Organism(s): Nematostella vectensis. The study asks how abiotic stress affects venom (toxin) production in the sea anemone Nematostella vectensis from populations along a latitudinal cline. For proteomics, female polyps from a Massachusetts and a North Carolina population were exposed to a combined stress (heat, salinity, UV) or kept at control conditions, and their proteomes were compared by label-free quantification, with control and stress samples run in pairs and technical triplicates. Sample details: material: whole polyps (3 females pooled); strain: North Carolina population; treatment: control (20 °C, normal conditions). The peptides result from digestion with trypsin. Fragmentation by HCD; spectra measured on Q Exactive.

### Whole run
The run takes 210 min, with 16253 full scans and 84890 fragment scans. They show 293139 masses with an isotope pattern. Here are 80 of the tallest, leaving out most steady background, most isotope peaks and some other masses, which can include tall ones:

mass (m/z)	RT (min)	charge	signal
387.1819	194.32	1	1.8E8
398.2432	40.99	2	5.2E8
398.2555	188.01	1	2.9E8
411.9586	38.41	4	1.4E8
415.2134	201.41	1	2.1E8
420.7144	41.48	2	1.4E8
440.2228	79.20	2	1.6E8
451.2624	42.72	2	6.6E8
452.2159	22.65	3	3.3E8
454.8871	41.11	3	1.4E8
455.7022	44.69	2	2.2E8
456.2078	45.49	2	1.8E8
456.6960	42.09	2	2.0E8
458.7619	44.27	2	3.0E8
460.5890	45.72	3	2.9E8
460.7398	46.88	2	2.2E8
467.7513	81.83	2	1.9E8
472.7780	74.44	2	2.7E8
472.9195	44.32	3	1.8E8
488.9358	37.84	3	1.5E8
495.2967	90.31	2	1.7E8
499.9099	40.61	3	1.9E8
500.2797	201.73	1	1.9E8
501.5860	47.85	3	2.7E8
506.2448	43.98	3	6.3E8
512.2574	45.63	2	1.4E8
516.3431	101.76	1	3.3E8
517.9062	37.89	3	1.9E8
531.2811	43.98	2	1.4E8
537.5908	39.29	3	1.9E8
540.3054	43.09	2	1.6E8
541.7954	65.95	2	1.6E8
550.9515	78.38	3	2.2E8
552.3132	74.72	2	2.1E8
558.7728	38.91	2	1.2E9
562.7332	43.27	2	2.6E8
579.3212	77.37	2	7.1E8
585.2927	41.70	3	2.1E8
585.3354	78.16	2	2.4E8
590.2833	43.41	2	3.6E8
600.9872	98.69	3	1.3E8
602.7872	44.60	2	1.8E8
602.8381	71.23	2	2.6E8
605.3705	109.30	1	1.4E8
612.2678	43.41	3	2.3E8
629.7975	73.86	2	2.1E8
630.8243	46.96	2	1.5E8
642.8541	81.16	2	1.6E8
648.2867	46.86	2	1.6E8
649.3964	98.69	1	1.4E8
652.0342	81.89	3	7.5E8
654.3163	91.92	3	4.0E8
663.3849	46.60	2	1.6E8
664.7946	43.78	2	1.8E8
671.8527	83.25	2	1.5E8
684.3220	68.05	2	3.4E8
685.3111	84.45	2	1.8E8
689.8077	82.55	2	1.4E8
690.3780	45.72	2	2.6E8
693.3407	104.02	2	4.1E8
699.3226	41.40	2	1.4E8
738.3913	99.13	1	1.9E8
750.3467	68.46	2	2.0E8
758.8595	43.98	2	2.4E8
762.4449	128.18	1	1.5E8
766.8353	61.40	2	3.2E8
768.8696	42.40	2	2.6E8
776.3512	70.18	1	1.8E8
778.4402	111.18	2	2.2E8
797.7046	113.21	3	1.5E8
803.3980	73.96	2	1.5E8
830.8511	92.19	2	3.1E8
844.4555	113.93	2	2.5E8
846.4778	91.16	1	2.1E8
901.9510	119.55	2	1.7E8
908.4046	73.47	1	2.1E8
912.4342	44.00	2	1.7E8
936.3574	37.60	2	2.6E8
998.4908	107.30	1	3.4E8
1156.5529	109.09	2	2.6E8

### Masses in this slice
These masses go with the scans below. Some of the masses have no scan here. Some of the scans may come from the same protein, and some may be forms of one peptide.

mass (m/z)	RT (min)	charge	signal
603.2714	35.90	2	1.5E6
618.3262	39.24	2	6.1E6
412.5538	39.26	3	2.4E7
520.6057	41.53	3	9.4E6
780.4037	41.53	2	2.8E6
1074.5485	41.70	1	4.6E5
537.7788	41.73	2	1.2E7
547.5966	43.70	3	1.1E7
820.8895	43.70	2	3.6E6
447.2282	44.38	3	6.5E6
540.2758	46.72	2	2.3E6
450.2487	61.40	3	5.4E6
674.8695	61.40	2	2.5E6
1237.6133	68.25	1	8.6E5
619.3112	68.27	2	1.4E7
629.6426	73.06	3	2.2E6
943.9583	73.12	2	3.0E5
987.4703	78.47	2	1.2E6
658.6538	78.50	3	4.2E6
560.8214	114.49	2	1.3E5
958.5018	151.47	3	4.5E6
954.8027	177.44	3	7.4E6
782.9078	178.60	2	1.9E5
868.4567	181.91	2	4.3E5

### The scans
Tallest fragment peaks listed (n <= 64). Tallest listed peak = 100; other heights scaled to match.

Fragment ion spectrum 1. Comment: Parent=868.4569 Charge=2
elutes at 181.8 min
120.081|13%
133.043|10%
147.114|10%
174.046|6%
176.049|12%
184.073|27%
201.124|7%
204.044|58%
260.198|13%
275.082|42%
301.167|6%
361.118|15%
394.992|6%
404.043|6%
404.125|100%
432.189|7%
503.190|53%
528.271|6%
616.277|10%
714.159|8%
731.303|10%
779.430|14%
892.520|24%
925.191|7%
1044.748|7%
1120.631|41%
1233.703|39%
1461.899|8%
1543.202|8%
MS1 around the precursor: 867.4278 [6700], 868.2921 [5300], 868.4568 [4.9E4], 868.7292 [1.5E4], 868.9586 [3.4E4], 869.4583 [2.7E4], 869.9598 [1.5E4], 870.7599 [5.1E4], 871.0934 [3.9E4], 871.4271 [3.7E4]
Proposed peptide: [Carbamyl]-C[Carbamidomethyl]AEVLDILENYLLK
Probability: 0.90
Peak identities: 133.043 [imm C(cam)], 147.114 [y1], 176.049 [a1], 204.044 [b1], 260.198 [y2], 275.082 [b2], 404.125 [b3], 503.190 [b4], 616.277 [b5], 731.303 [b6], 779.430 [y6], 892.520 [y7], 1120.631 [y9], 1233.703 [y10]

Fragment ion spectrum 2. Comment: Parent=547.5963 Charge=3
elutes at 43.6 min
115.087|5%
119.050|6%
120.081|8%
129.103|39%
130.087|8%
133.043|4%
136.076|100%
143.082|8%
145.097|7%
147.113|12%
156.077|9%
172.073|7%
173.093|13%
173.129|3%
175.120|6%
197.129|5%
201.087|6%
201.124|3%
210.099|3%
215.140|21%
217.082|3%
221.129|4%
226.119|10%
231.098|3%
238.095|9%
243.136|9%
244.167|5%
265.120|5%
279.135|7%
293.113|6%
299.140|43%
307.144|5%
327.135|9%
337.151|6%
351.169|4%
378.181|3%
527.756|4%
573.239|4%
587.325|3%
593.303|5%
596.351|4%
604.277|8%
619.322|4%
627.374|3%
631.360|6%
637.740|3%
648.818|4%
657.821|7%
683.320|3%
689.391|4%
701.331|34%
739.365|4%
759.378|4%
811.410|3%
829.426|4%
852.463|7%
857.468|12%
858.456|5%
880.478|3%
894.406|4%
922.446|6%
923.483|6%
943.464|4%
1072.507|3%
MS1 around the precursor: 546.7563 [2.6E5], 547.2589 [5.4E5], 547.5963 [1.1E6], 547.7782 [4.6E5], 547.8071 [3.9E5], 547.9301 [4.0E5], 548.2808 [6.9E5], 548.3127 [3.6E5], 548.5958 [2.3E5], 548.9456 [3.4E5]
Proposed peptide: YYEIENKPPEAC[Carbamidomethyl]K
Probability: 0.99
Peak identities: 129.103 [y1-H2O], 130.087 [y1-NH3], 133.043 [imm C(cam)], 136.076 [imm Y], 147.113 [y1], 173.093 [EA-CO internal], 201.087 [EA internal], 215.140 [EI-CO internal], 243.136 [EI internal], 265.120 [YE-CO internal], 293.113 [YE internal], 299.140 [a2], 307.144 [y2], 327.135 [b2], 351.169 [y6++], 378.181 [y3], 527.756 [y9-H2O++], 593.303 [y10++], 604.277 [y5], 648.818 [y11-H2O++], 657.821 [y11++], 683.320 [y6-H2O], 701.331 [y6], 811.410 [y7-H2O], 829.426 [y7], 943.464 [y8], 1072.507 [y9]

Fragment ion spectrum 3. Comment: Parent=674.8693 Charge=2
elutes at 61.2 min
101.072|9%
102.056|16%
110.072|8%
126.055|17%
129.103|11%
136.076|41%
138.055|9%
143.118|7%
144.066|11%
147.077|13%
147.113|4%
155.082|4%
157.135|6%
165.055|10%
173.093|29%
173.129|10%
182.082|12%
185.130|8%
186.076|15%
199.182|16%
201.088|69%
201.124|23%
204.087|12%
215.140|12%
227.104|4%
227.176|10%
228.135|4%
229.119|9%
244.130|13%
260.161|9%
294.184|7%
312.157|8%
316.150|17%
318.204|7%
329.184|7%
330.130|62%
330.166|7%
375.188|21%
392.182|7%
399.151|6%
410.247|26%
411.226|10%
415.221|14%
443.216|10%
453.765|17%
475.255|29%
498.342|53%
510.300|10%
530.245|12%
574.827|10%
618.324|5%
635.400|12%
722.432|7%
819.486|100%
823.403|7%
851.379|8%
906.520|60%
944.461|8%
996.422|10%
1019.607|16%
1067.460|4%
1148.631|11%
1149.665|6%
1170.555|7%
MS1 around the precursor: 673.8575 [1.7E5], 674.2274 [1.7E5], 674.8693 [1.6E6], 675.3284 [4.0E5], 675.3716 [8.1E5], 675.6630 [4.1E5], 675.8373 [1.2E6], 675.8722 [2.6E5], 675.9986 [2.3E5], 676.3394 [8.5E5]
Proposed peptide: AEELSPSHPIRL
Probability: 0.99
Peak identities: 102.056 [imm E], 110.072 [imm H], 173.093 [a2], 173.129 [LS-CO internal], 201.088 [b2], 201.124 [LS internal], 312.157 [ELS-H2O internal], 330.130 [b3], 330.166 [ELS internal], 410.247 [y7++], 415.221 [a4], 443.216 [b4], 453.765 [y8++], 498.342 [y4], 510.300 [y9++], 530.245 [b5], 574.827 [y10++], 635.400 [y5], 722.432 [y6], 819.486 [y7], 906.520 [y8], 1019.607 [y9], 1148.631 [y10]

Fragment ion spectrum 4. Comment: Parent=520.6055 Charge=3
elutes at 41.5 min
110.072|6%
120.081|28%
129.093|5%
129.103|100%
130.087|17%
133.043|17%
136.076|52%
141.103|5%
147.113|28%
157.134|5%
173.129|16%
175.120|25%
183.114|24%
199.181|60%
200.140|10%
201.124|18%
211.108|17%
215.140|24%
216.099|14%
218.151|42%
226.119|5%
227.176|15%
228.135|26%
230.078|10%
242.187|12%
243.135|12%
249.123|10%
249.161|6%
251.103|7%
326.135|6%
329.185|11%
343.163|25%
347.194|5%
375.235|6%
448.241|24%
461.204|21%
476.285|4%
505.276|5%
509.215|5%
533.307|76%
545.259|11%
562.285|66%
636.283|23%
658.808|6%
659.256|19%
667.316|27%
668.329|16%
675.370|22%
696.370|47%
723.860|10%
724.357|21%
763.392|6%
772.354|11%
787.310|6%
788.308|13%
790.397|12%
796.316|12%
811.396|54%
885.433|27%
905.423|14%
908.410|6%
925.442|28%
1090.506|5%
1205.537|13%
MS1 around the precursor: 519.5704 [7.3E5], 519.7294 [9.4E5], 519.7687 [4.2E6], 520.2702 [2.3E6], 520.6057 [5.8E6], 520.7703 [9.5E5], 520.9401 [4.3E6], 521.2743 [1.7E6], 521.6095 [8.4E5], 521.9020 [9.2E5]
Proposed peptide: LLKDGQDDINTEAK
Probability: 0.99
Peak identities: 129.103 [y1-H2O], 130.087 [y1-NH3], 147.113 [y1], 199.181 [a2], 200.140 [y2-H2O], 201.124 [y2-NH3], 218.151 [y2], 227.176 [b2], 329.185 [y3-H2O], 343.163 [DIN internal], 347.194 [y3], 448.241 [y4], 545.259 [y5-NH3], 562.285 [y5], 658.808 [y12-NH3++], 667.316 [y12++], 675.370 [y6], 723.860 [y13++], 790.397 [y7], 885.433 [b8], 905.423 [y8], 1090.506 [y10], 1205.537 [y11]

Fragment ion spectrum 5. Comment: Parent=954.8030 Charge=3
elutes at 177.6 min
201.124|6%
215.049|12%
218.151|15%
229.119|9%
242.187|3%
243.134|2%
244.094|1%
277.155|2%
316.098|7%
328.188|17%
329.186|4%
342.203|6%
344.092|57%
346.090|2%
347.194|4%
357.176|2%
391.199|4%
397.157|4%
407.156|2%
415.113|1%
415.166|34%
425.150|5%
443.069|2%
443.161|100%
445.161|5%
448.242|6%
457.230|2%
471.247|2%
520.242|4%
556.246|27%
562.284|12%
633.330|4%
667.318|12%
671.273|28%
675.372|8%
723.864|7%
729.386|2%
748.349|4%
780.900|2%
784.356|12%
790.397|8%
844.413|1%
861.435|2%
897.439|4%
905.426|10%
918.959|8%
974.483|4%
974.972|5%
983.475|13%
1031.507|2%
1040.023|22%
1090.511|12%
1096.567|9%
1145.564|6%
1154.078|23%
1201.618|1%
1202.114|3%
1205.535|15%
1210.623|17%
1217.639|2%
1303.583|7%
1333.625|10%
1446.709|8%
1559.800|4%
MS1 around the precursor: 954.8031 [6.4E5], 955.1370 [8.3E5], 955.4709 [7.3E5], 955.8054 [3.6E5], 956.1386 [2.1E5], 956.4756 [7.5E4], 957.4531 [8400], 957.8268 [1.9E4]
Relative to scan 4, the neutral mass is about 1302.59 Da heavier. Recurring here: scan 4's y5, y6, y7, y8, y10, y11, y12++ and y13++.
Proposed peptide: C[Pyro-carbamidomethyl]AEVLDILENYLLKDGQDDINTEAK
Probability: 0.75
Peak identities: 201.124 [y2-NH3], 215.049 [b2], 218.151 [y2], 229.119 [EV internal], 242.187 [LK internal], 243.134 [LE internal], 244.094 [EN internal], 277.155 [YL internal], 316.098 [a3], 328.188 [VLD internal], 329.186 [y3-H2O], 342.203 [EVL internal], 344.092 [b3], 347.194 [y3], 357.176 [LEN internal], 391.199 [NYL internal], 407.156 [ENY internal], 415.166 [a4], 425.150 [b4-H2O], 443.161 [b4], 448.242 [y4], 457.230 [EVLD internal], 471.247 [DILE internal], 520.242 [LENY internal], 556.246 [b5], 562.284 [y5], 667.318 [y12++], 671.273 [b6], 675.372 [y6], 723.864 [y13++], 784.356 [b7], 790.397 [y7], 897.439 [b8], 905.426 [y8], 918.959 [y16++], 974.483 [y17-H2O++], 974.972 [y17-NH3++], 983.475 [y17++], 1031.507 [y18-NH3++], 1040.023 [y18++], 1090.511 [y10], 1096.567 [y19++], 1145.564 [y20-NH3++], 1154.078 [y20++], 1201.618 [y21-H2O++], 1202.114 [y21-NH3++], 1205.535 [y11], 1210.623 [y21++], 1303.583 [b11], 1333.625 [y12], 1446.709 [y13], 1559.800 [y14]

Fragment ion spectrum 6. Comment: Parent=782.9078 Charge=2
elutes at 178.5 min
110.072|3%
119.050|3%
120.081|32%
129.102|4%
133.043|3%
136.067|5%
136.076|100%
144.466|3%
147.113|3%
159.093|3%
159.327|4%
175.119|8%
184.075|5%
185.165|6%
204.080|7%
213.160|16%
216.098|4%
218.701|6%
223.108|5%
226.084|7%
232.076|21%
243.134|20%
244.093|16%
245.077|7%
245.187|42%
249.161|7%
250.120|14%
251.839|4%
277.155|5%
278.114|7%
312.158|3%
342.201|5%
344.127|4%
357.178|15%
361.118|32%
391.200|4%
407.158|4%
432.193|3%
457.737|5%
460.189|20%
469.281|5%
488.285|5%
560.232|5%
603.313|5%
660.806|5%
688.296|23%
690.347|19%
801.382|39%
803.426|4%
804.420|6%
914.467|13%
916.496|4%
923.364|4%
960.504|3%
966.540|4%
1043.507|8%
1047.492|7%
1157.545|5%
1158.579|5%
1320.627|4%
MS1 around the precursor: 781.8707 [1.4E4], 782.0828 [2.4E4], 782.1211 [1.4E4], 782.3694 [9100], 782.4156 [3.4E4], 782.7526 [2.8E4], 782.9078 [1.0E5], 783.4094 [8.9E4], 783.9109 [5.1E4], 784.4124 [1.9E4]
Proposed peptide: C[Carbamidomethyl]AEVLDILENYLL
Probability: 0.99
Peak identities: 133.043 [a1], 136.076 [imm Y], 185.165 [VL-CO internal], 204.080 [a2], 213.160 [VL internal], 216.098 [EN-CO internal], 226.084 [EN-H2O internal], 232.076 [b2], 243.134 [LE internal], 244.093 [EN internal], 245.187 [y2], 249.161 [YL-CO internal], 250.120 [NY-CO internal], 277.155 [YL internal], 278.114 [NY internal], 342.201 [EVL internal], 357.178 [LEN internal], 361.118 [b3], 391.200 [NYL internal], 407.158 [ENY internal], 432.193 [a4], 460.189 [b4], 688.296 [b6], 801.382 [b7], 914.467 [b8], 1043.507 [b9], 1157.545 [b10], 1320.627 [b11]

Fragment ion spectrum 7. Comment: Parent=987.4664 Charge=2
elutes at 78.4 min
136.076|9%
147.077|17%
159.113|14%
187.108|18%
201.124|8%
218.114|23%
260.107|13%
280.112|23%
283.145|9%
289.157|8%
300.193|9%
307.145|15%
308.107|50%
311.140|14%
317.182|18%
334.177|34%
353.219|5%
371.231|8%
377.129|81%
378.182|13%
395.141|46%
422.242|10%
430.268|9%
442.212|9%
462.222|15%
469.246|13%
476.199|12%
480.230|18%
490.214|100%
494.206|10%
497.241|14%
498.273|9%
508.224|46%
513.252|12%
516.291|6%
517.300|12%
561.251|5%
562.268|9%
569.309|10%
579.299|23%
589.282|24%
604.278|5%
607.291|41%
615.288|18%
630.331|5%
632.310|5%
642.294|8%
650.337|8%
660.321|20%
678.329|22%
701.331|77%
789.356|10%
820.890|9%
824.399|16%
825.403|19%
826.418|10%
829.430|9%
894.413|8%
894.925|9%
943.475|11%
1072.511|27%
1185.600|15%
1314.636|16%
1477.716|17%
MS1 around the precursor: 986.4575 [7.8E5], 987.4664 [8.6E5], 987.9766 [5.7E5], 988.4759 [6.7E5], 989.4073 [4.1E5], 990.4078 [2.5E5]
Compared with scan 2, this peptide measures about 333.15 Da heavier. The peaks in common include that scan's y2, y3, y5, y6, y7, y8 and y9.
Proposed peptide: SVFYYEIENKPPEAC[Carbamidomethyl]K
Probability: 0.90
Peak identities: 136.076 [imm Y], 159.113 [a2], 187.108 [b2], 307.145 [y2], 334.177 [b3], 378.182 [y3], 469.246 [a4], 497.241 [b4], 604.278 [y5], 642.294 [b5-H2O], 701.331 [y6], 789.356 [b6], 820.890 [y13++], 825.403 [b14-H2O++], 829.430 [y7], 894.413 [y14++], 943.475 [y8], 1072.511 [y9], 1185.600 [y10], 1314.636 [y11], 1477.716 [y12]

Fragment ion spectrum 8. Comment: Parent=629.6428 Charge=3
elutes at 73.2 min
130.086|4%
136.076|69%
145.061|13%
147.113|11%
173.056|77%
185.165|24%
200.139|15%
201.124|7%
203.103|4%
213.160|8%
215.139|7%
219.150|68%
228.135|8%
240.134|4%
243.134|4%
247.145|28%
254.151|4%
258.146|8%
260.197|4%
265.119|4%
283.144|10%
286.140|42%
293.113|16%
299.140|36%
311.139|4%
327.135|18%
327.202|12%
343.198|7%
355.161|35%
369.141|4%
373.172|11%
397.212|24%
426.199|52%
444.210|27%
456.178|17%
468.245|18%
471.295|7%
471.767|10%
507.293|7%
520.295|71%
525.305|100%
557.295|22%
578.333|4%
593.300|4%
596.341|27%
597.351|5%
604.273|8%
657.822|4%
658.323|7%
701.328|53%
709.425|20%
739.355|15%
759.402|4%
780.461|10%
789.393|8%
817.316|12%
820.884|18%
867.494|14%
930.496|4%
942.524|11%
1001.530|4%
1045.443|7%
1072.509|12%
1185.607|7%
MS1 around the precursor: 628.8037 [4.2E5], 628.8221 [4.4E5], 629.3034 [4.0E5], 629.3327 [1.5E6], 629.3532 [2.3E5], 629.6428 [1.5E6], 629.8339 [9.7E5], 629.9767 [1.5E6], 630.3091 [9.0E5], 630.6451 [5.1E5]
Relative to scan 7, the neutral mass is about 87.01 Da lighter. Shared peaks include scan 7's y5, y6, y9, y10 and y13++.
Proposed peptide: VFYYEIENKPPEAC[Carbamidomethyl]K
Probability: 0.99
Peak identities: 130.086 [y1-NH3], 136.076 [imm Y], 147.113 [y1], 219.150 [a2], 247.145 [b2], 456.178 [YYE internal], 593.300 [y10++], 604.273 [y5], 657.822 [y11++], 701.328 [y6], 739.355 [y12++], 820.884 [y13++], 1072.509 [y9], 1185.607 [y10]

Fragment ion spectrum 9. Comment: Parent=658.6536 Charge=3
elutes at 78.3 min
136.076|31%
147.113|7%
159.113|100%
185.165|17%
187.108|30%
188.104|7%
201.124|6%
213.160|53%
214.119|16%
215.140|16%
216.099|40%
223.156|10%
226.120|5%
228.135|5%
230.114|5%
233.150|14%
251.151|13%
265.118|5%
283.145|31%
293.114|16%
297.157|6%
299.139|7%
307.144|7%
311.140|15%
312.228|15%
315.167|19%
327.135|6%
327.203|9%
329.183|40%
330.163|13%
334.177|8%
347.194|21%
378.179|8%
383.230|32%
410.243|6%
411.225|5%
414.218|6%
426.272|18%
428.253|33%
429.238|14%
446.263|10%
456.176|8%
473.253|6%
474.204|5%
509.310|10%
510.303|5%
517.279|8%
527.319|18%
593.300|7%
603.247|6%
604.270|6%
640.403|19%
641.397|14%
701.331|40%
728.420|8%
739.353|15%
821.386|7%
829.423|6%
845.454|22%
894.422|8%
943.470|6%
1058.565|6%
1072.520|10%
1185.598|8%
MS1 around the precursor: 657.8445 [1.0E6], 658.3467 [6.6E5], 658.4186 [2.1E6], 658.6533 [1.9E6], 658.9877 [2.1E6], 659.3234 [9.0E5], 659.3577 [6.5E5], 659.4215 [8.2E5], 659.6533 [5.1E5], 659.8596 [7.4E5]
Same neutral mass as scan 7, at another charge and at about the same time. The peaks in common include that scan's y3, y5, y6, y7, y8, y9, y10 and y14++.
Proposed peptide: SVFYYEIENKPPEAC[Carbamidomethyl]K
Probability: 0.99
Peak identities: 136.076 [imm Y], 147.113 [y1], 159.113 [a2], 187.108 [b2], 307.144 [y2], 334.177 [b3], 378.179 [y3], 456.176 [YYE internal], 474.204 [FYY internal], 593.300 [y10++], 603.247 [FYYE internal], 604.270 [y5], 701.331 [y6], 739.353 [y12++], 829.423 [y7], 894.422 [y14++], 943.470 [y8], 1072.520 [y9], 1185.598 [y10]

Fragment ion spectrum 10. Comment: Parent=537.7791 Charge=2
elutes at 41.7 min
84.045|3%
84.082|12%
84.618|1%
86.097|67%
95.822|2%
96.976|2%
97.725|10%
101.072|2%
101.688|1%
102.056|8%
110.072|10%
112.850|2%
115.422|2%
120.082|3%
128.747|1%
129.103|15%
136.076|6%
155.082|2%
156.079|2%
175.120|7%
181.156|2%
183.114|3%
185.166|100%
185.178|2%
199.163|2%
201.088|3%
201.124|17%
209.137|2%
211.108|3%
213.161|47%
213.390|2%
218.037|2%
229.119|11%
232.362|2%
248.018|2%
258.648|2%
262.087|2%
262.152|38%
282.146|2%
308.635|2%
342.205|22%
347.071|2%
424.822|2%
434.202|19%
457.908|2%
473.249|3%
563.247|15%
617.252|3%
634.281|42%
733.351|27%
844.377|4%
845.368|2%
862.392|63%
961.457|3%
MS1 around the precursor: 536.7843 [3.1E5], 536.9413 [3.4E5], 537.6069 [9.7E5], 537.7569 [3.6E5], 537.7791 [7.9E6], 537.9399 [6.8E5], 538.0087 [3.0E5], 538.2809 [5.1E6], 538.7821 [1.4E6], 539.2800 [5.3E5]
Proposed peptide: LVEVAEGDSR
Probability: 0.99
Peak identities: 84.045 [imm E-H2O], 86.097 [imm L/I], 102.056 [imm E], 175.120 [y1], 185.166 [a2], 201.088 [AE internal], 201.124 [VE-CO internal], 211.108 [VE-H2O internal], 213.161 [b2], 229.119 [VE internal], 262.152 [y2], 342.205 [b3], 434.202 [y4], 563.247 [y5], 617.252 [y6-NH3], 634.281 [y6], 733.351 [y7], 844.377 [y8-H2O], 845.368 [y8-NH3], 862.392 [y8], 961.457 [y9]

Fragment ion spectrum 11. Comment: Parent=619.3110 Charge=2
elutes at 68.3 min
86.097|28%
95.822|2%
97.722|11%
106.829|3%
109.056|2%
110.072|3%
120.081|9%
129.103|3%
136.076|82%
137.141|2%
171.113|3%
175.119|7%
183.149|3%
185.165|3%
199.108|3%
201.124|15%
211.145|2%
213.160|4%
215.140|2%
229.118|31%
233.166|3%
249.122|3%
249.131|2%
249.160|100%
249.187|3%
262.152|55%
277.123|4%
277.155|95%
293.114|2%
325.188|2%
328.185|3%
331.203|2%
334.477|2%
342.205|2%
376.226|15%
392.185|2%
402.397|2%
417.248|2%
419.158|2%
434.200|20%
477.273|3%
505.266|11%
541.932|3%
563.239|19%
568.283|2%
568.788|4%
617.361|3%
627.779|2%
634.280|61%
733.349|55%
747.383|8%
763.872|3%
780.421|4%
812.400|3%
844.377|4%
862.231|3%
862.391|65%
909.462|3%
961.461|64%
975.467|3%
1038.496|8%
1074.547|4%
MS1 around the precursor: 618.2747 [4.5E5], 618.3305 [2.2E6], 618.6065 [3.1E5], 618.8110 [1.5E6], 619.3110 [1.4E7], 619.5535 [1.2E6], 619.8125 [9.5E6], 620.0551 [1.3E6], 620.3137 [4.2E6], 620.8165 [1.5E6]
Relative to scan 10, the neutral mass is about 163.06 Da heavier. The peaks in common include that scan's y1, y2, y4, y5, y6, y7, y8 and y9. Moved by the same mass: that scan's b2 to 376.226 (b3 here), b3 to 505.266 (b4 here).
Proposed peptide: YLVEVAEGDSR
Probability: 0.99
Peak identities: 86.097 [imm L/I], 136.076 [imm Y], 171.113 [VA internal], 175.119 [y1], 185.165 [LV-CO internal], 201.124 [VE-CO internal], 213.160 [LV internal], 229.118 [VE internal], 249.160 [a2], 262.152 [y2], 277.155 [b2], 328.185 [VEV internal], 342.205 [LVE internal], 376.226 [b3], 434.200 [y4], 477.273 [a4], 505.266 [b4], 563.239 [y5], 634.280 [y6], 733.349 [y7], 844.377 [y8-H2O], 862.391 [y8], 961.461 [y9], 1074.547 [y10]

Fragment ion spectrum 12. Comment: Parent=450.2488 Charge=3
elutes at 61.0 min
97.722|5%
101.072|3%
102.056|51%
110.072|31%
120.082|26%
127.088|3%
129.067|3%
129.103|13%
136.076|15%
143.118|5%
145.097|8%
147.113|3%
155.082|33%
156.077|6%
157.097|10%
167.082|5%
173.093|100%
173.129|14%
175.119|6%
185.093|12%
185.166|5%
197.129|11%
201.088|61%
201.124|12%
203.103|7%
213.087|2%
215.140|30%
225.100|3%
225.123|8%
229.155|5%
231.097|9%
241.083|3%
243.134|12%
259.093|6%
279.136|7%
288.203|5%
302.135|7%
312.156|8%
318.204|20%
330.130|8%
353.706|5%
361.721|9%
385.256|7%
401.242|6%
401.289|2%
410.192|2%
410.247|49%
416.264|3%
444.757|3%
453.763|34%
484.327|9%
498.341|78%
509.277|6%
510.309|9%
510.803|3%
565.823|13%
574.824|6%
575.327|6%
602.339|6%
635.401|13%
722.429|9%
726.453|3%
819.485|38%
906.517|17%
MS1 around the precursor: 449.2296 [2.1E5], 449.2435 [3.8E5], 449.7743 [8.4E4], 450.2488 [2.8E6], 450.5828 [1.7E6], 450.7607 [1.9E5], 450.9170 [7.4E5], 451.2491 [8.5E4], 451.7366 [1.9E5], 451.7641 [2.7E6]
The same neutral mass as scan 3, at another charge and at about the same time. Shared peaks include that scan's y5, y6, y7, y7++, y8, y8++, y9++ and y10++.
Proposed peptide: AEELSPSHPIRL
Probability: 0.99
Peak identities: 102.056 [imm E], 110.072 [imm H], 157.097 [SP-CO internal], 167.082 [SP-H2O internal], 173.093 [a2], 173.129 [LS-CO internal], 185.093 [SP internal], 201.088 [b2], 201.124 [LS internal], 215.140 [EL-CO internal], 225.100 [SH internal], 225.123 [EL-H2O internal], 231.097 [EE-CO internal], 241.083 [EE-H2O internal], 243.134 [EL internal], 259.093 [EE internal], 288.203 [y2], 302.135 [a3], 318.204 [y5++], 330.130 [b3], 361.721 [y6++], 401.242 [y7-H2O++], 401.289 [y3], 410.247 [y7++], 444.757 [y8-H2O++], 453.763 [y8++], 498.341 [y4], 510.309 [y9++], 565.823 [y10-H2O++], 574.824 [y10++], 575.327 [y10++ isotope], 635.401 [y5], 722.429 [y6], 819.485 [y7], 906.517 [y8]

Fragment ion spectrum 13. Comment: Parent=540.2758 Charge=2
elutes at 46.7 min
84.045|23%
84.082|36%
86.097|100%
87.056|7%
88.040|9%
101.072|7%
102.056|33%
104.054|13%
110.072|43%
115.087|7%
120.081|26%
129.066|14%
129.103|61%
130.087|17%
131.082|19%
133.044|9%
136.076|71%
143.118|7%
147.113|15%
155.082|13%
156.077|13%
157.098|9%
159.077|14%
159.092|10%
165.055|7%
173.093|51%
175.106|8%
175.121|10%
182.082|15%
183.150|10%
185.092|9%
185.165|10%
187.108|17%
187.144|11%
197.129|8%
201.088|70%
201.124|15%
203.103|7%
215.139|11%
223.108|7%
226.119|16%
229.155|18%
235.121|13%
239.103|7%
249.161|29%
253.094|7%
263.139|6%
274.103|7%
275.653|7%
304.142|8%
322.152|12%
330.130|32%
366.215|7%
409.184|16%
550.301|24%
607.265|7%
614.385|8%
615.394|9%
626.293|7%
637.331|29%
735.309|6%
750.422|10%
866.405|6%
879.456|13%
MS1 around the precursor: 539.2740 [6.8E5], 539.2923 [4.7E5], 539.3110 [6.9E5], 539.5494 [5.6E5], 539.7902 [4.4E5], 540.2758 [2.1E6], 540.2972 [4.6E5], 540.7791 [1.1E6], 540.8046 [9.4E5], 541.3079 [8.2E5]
Compared with scan 3, this peptide measures about 269.19 Da lighter. The peaks in common include that scan's b2 and b3. Shifted by that mass, divided by the ion's charge: that scan's y4 to 229.155 (y2 here), y5 to 366.215 (y3 here), y7 to 550.301 (y5 here), y7++ to 275.653 (y5++ here), y8 to 637.331 (y6 here).
Proposed peptide: AEELSPSHPI
Probability: 0.99
Peak identities: 84.045 [imm E-H2O], 86.097 [imm L/I], 102.056 [imm E], 110.072 [imm H], 173.093 [a2], 201.088 [b2], 229.155 [y2], 275.653 [y5++], 304.142 [PSH-H2O internal], 322.152 [PSH internal], 330.130 [b3], 366.215 [y3], 409.184 [SPSH internal], 550.301 [y5], 637.331 [y6], 750.422 [y7], 879.456 [y8]

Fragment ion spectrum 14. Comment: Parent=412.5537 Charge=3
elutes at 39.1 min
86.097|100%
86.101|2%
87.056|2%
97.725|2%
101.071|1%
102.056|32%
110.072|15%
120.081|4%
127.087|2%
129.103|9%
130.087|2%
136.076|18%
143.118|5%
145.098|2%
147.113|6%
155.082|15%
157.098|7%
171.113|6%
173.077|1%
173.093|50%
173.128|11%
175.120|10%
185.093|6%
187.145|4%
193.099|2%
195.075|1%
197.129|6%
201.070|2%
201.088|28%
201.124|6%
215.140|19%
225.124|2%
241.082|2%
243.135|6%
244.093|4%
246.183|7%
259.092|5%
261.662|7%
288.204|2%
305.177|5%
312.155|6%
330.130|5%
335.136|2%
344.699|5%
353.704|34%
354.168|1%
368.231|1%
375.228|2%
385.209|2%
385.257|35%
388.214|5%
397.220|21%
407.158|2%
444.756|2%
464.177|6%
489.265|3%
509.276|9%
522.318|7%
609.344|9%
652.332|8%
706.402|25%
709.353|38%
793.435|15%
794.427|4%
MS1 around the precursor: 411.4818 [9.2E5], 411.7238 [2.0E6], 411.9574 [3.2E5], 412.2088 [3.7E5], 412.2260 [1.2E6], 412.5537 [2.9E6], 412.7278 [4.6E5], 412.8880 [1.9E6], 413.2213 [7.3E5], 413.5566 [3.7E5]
Against scan 3, the neutral mass is about 113.08 Da lighter. Recurring here: scan 3's b2 and b3. Moved by the same mass, divided by the ion's charge: that scan's y4 to 385.257 (y3 here), y5 to 522.318 (y4 here), y6 to 609.344 (y5 here), y7 to 706.402 (y6 here), y7++ to 353.704 (y6++ here).
Proposed peptide: AEELSPSHPIR
Probability: 0.99
Peak identities: 86.097 [imm L/I], 102.056 [imm E], 110.072 [imm H], 157.098 [SP-CO internal], 173.093 [a2], 173.128 [LS-CO internal], 175.120 [y1], 185.093 [SP internal], 201.088 [b2], 201.124 [LS internal], 215.140 [EL-CO internal], 225.124 [EL-H2O internal], 241.082 [EE-H2O internal], 243.135 [EL internal], 259.092 [EE internal], 261.662 [y4++], 288.204 [y2], 305.177 [y5++], 330.130 [b3], 344.699 [y6-H2O++], 353.704 [y6++], 368.231 [y3-NH3], 385.209 [LSPS internal], 385.257 [y3], 388.214 [y7-H2O++], 397.220 [y7++], 444.756 [y8-H2O++], 509.276 [y9-H2O++], 522.318 [y4], 609.344 [y5], 706.402 [y6], 793.435 [y7]

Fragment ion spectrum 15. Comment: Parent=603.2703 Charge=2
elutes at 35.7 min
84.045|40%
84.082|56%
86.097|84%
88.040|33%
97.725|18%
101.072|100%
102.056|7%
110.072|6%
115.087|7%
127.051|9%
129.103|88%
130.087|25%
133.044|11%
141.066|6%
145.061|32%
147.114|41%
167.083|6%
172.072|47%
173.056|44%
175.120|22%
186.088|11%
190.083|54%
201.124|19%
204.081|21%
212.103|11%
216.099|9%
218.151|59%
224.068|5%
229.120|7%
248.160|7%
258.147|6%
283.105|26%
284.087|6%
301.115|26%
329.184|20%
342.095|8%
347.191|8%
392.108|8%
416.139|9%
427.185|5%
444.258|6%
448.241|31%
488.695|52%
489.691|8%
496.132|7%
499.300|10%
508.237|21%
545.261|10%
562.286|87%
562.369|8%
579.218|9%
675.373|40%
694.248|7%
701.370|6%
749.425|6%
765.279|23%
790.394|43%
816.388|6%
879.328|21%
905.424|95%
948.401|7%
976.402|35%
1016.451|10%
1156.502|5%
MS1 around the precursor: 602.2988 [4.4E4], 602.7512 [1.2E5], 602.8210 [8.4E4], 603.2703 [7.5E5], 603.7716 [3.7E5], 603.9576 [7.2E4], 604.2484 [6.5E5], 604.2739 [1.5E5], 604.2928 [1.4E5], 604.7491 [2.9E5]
Compared with scan 4, the neutral mass is about 354.27 Da lighter. Recurring here: that scan's y1, y2, y3, y4, y5, y6, y7 and y8.
Proposed peptide: DGQDDINTEAK
Probability: 0.99
Peak identities: 84.045 [imm E-H2O], 84.082 [imm K-NH3], 86.097 [imm L/I], 88.040 [a1], 101.072 [imm Q], 102.056 [imm E], 129.103 [y1-H2O], 130.087 [y1-NH3], 145.061 [a2], 147.114 [y1], 173.056 [b2], 186.088 [GQ internal], 201.124 [y2-NH3], 216.099 [NT internal], 218.151 [y2], 229.120 [DI internal], 283.105 [b3-H2O], 284.087 [b3-NH3], 301.115 [b3], 329.184 [y3-H2O], 347.191 [y3], 416.139 [b4], 448.241 [y4], 508.237 [y9-H2O++], 545.261 [y5-NH3], 562.286 [y5], 675.373 [y6], 790.394 [y7], 905.424 [y8], 1016.451 [y9-NH3]

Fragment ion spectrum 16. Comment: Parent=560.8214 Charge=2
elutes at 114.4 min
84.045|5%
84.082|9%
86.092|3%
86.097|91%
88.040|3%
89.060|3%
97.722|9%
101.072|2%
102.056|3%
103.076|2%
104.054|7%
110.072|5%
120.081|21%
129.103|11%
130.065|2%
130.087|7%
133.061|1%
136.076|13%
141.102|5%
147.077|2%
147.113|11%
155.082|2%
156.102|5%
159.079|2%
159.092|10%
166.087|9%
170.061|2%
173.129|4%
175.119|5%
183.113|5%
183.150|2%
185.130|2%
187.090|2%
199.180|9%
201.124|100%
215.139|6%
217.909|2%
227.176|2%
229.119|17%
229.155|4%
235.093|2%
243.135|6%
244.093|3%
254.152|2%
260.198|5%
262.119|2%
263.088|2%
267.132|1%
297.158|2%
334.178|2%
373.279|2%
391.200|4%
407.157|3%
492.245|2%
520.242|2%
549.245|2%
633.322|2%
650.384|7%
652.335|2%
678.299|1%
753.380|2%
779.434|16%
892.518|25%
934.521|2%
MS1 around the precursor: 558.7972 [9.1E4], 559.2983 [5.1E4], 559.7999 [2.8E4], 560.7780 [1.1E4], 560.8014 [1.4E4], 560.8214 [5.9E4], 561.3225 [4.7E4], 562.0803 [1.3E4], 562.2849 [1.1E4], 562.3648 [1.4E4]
Relative to scan 1, this peptide measures about 615.27 Da lighter. The peaks in common include that scan's y1, y2, y6 and y7.
Proposed peptide: DILENYLLK
Probability: 0.99
Peak identities: 84.045 [imm E-H2O], 84.082 [imm K-NH3], 86.097 [imm L/I], 88.040 [a1], 102.056 [imm E], 129.103 [y1-H2O], 130.087 [y1-NH3], 136.076 [imm Y], 147.113 [y1], 199.180 [IL-CO internal], 201.124 [a2], 215.139 [LE-CO internal], 227.176 [IL internal], 229.119 [b2], 243.135 [LE internal], 244.093 [EN internal], 260.198 [y2], 373.279 [y3], 391.200 [NYL internal], 407.157 [ENY internal], 520.242 [LENY internal], 650.384 [y5], 779.434 [y6], 892.518 [y7]

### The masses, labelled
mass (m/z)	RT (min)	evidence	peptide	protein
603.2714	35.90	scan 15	DGQDDINTEAK	14-3-3 domain-containing protein (A7S252)
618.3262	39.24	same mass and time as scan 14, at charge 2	AEELSPSHPIR	14-3-3 domain-containing protein (A7S252)
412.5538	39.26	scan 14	AEELSPSHPIR	14-3-3 domain-containing protein (A7S252)
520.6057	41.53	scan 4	LLKDGQDDINTEAK	14-3-3 domain-containing protein (A7S252)
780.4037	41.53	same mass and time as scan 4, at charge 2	LLKDGQDDINTEAK	14-3-3 domain-containing protein (A7S252)
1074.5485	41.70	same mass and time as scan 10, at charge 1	LVEVAEGDSR	14-3-3 domain-containing protein (A7S252)
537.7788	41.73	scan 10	LVEVAEGDSR	14-3-3 domain-containing protein (A7S252)
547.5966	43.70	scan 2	YYEIENKPPEAC[Carbamidomethyl]K	14-3-3 domain-containing protein (A7S252)
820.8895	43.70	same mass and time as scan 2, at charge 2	YYEIENKPPEAC[Carbamidomethyl]K	14-3-3 domain-containing protein (A7S252)
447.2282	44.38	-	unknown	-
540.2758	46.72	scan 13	AEELSPSHPI	14-3-3 domain-containing protein (A7S252)
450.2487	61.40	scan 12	AEELSPSHPIRL	14-3-3 domain-containing protein (A7S252)
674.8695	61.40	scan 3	AEELSPSHPIRL	14-3-3 domain-containing protein (A7S252)
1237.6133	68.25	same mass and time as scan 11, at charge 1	YLVEVAEGDSR	14-3-3 domain-containing protein (A7S252)
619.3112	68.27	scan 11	YLVEVAEGDSR	14-3-3 domain-containing protein (A7S252)
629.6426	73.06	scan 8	VFYYEIENKPPEAC[Carbamidomethyl]K	14-3-3 domain-containing protein (A7S252)
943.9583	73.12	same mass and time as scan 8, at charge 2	VFYYEIENKPPEAC[Carbamidomethyl]K	14-3-3 domain-containing protein (A7S252)
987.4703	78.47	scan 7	SVFYYEIENKPPEAC[Carbamidomethyl]K	14-3-3 domain-containing protein (A7S252)
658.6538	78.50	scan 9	SVFYYEIENKPPEAC[Carbamidomethyl]K	14-3-3 domain-containing protein (A7S252)
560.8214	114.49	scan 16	DILENYLLK	14-3-3 domain-containing protein (A7S252)
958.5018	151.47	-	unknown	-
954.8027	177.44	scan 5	C[Pyro-carbamidomethyl]AEVLDILENYLLKDGQDDINTEAK (uncertain)	14-3-3 domain-containing protein (A7S252), if the peptide is right
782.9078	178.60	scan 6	C[Carbamidomethyl]AEVLDILENYLL	14-3-3 domain-containing protein (A7S252)
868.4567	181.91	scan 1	[Carbamyl]-C[Carbamidomethyl]AEVLDILENYLLK	14-3-3 domain-containing protein (A7S252)

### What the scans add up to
- Scans 1, 2, 3, 4, 6, 7, 8, 9, 10, 11, 12, 13, 14, 15 and 16: 13 peptides of 14-3-3 domain-containing protein (NEMVEDRAFT_v1g165473, A7S252). These scans cover residues 100-124, 137-147, 165-176 and 183-198 of its 248 residues. Scan 5 may belong here too.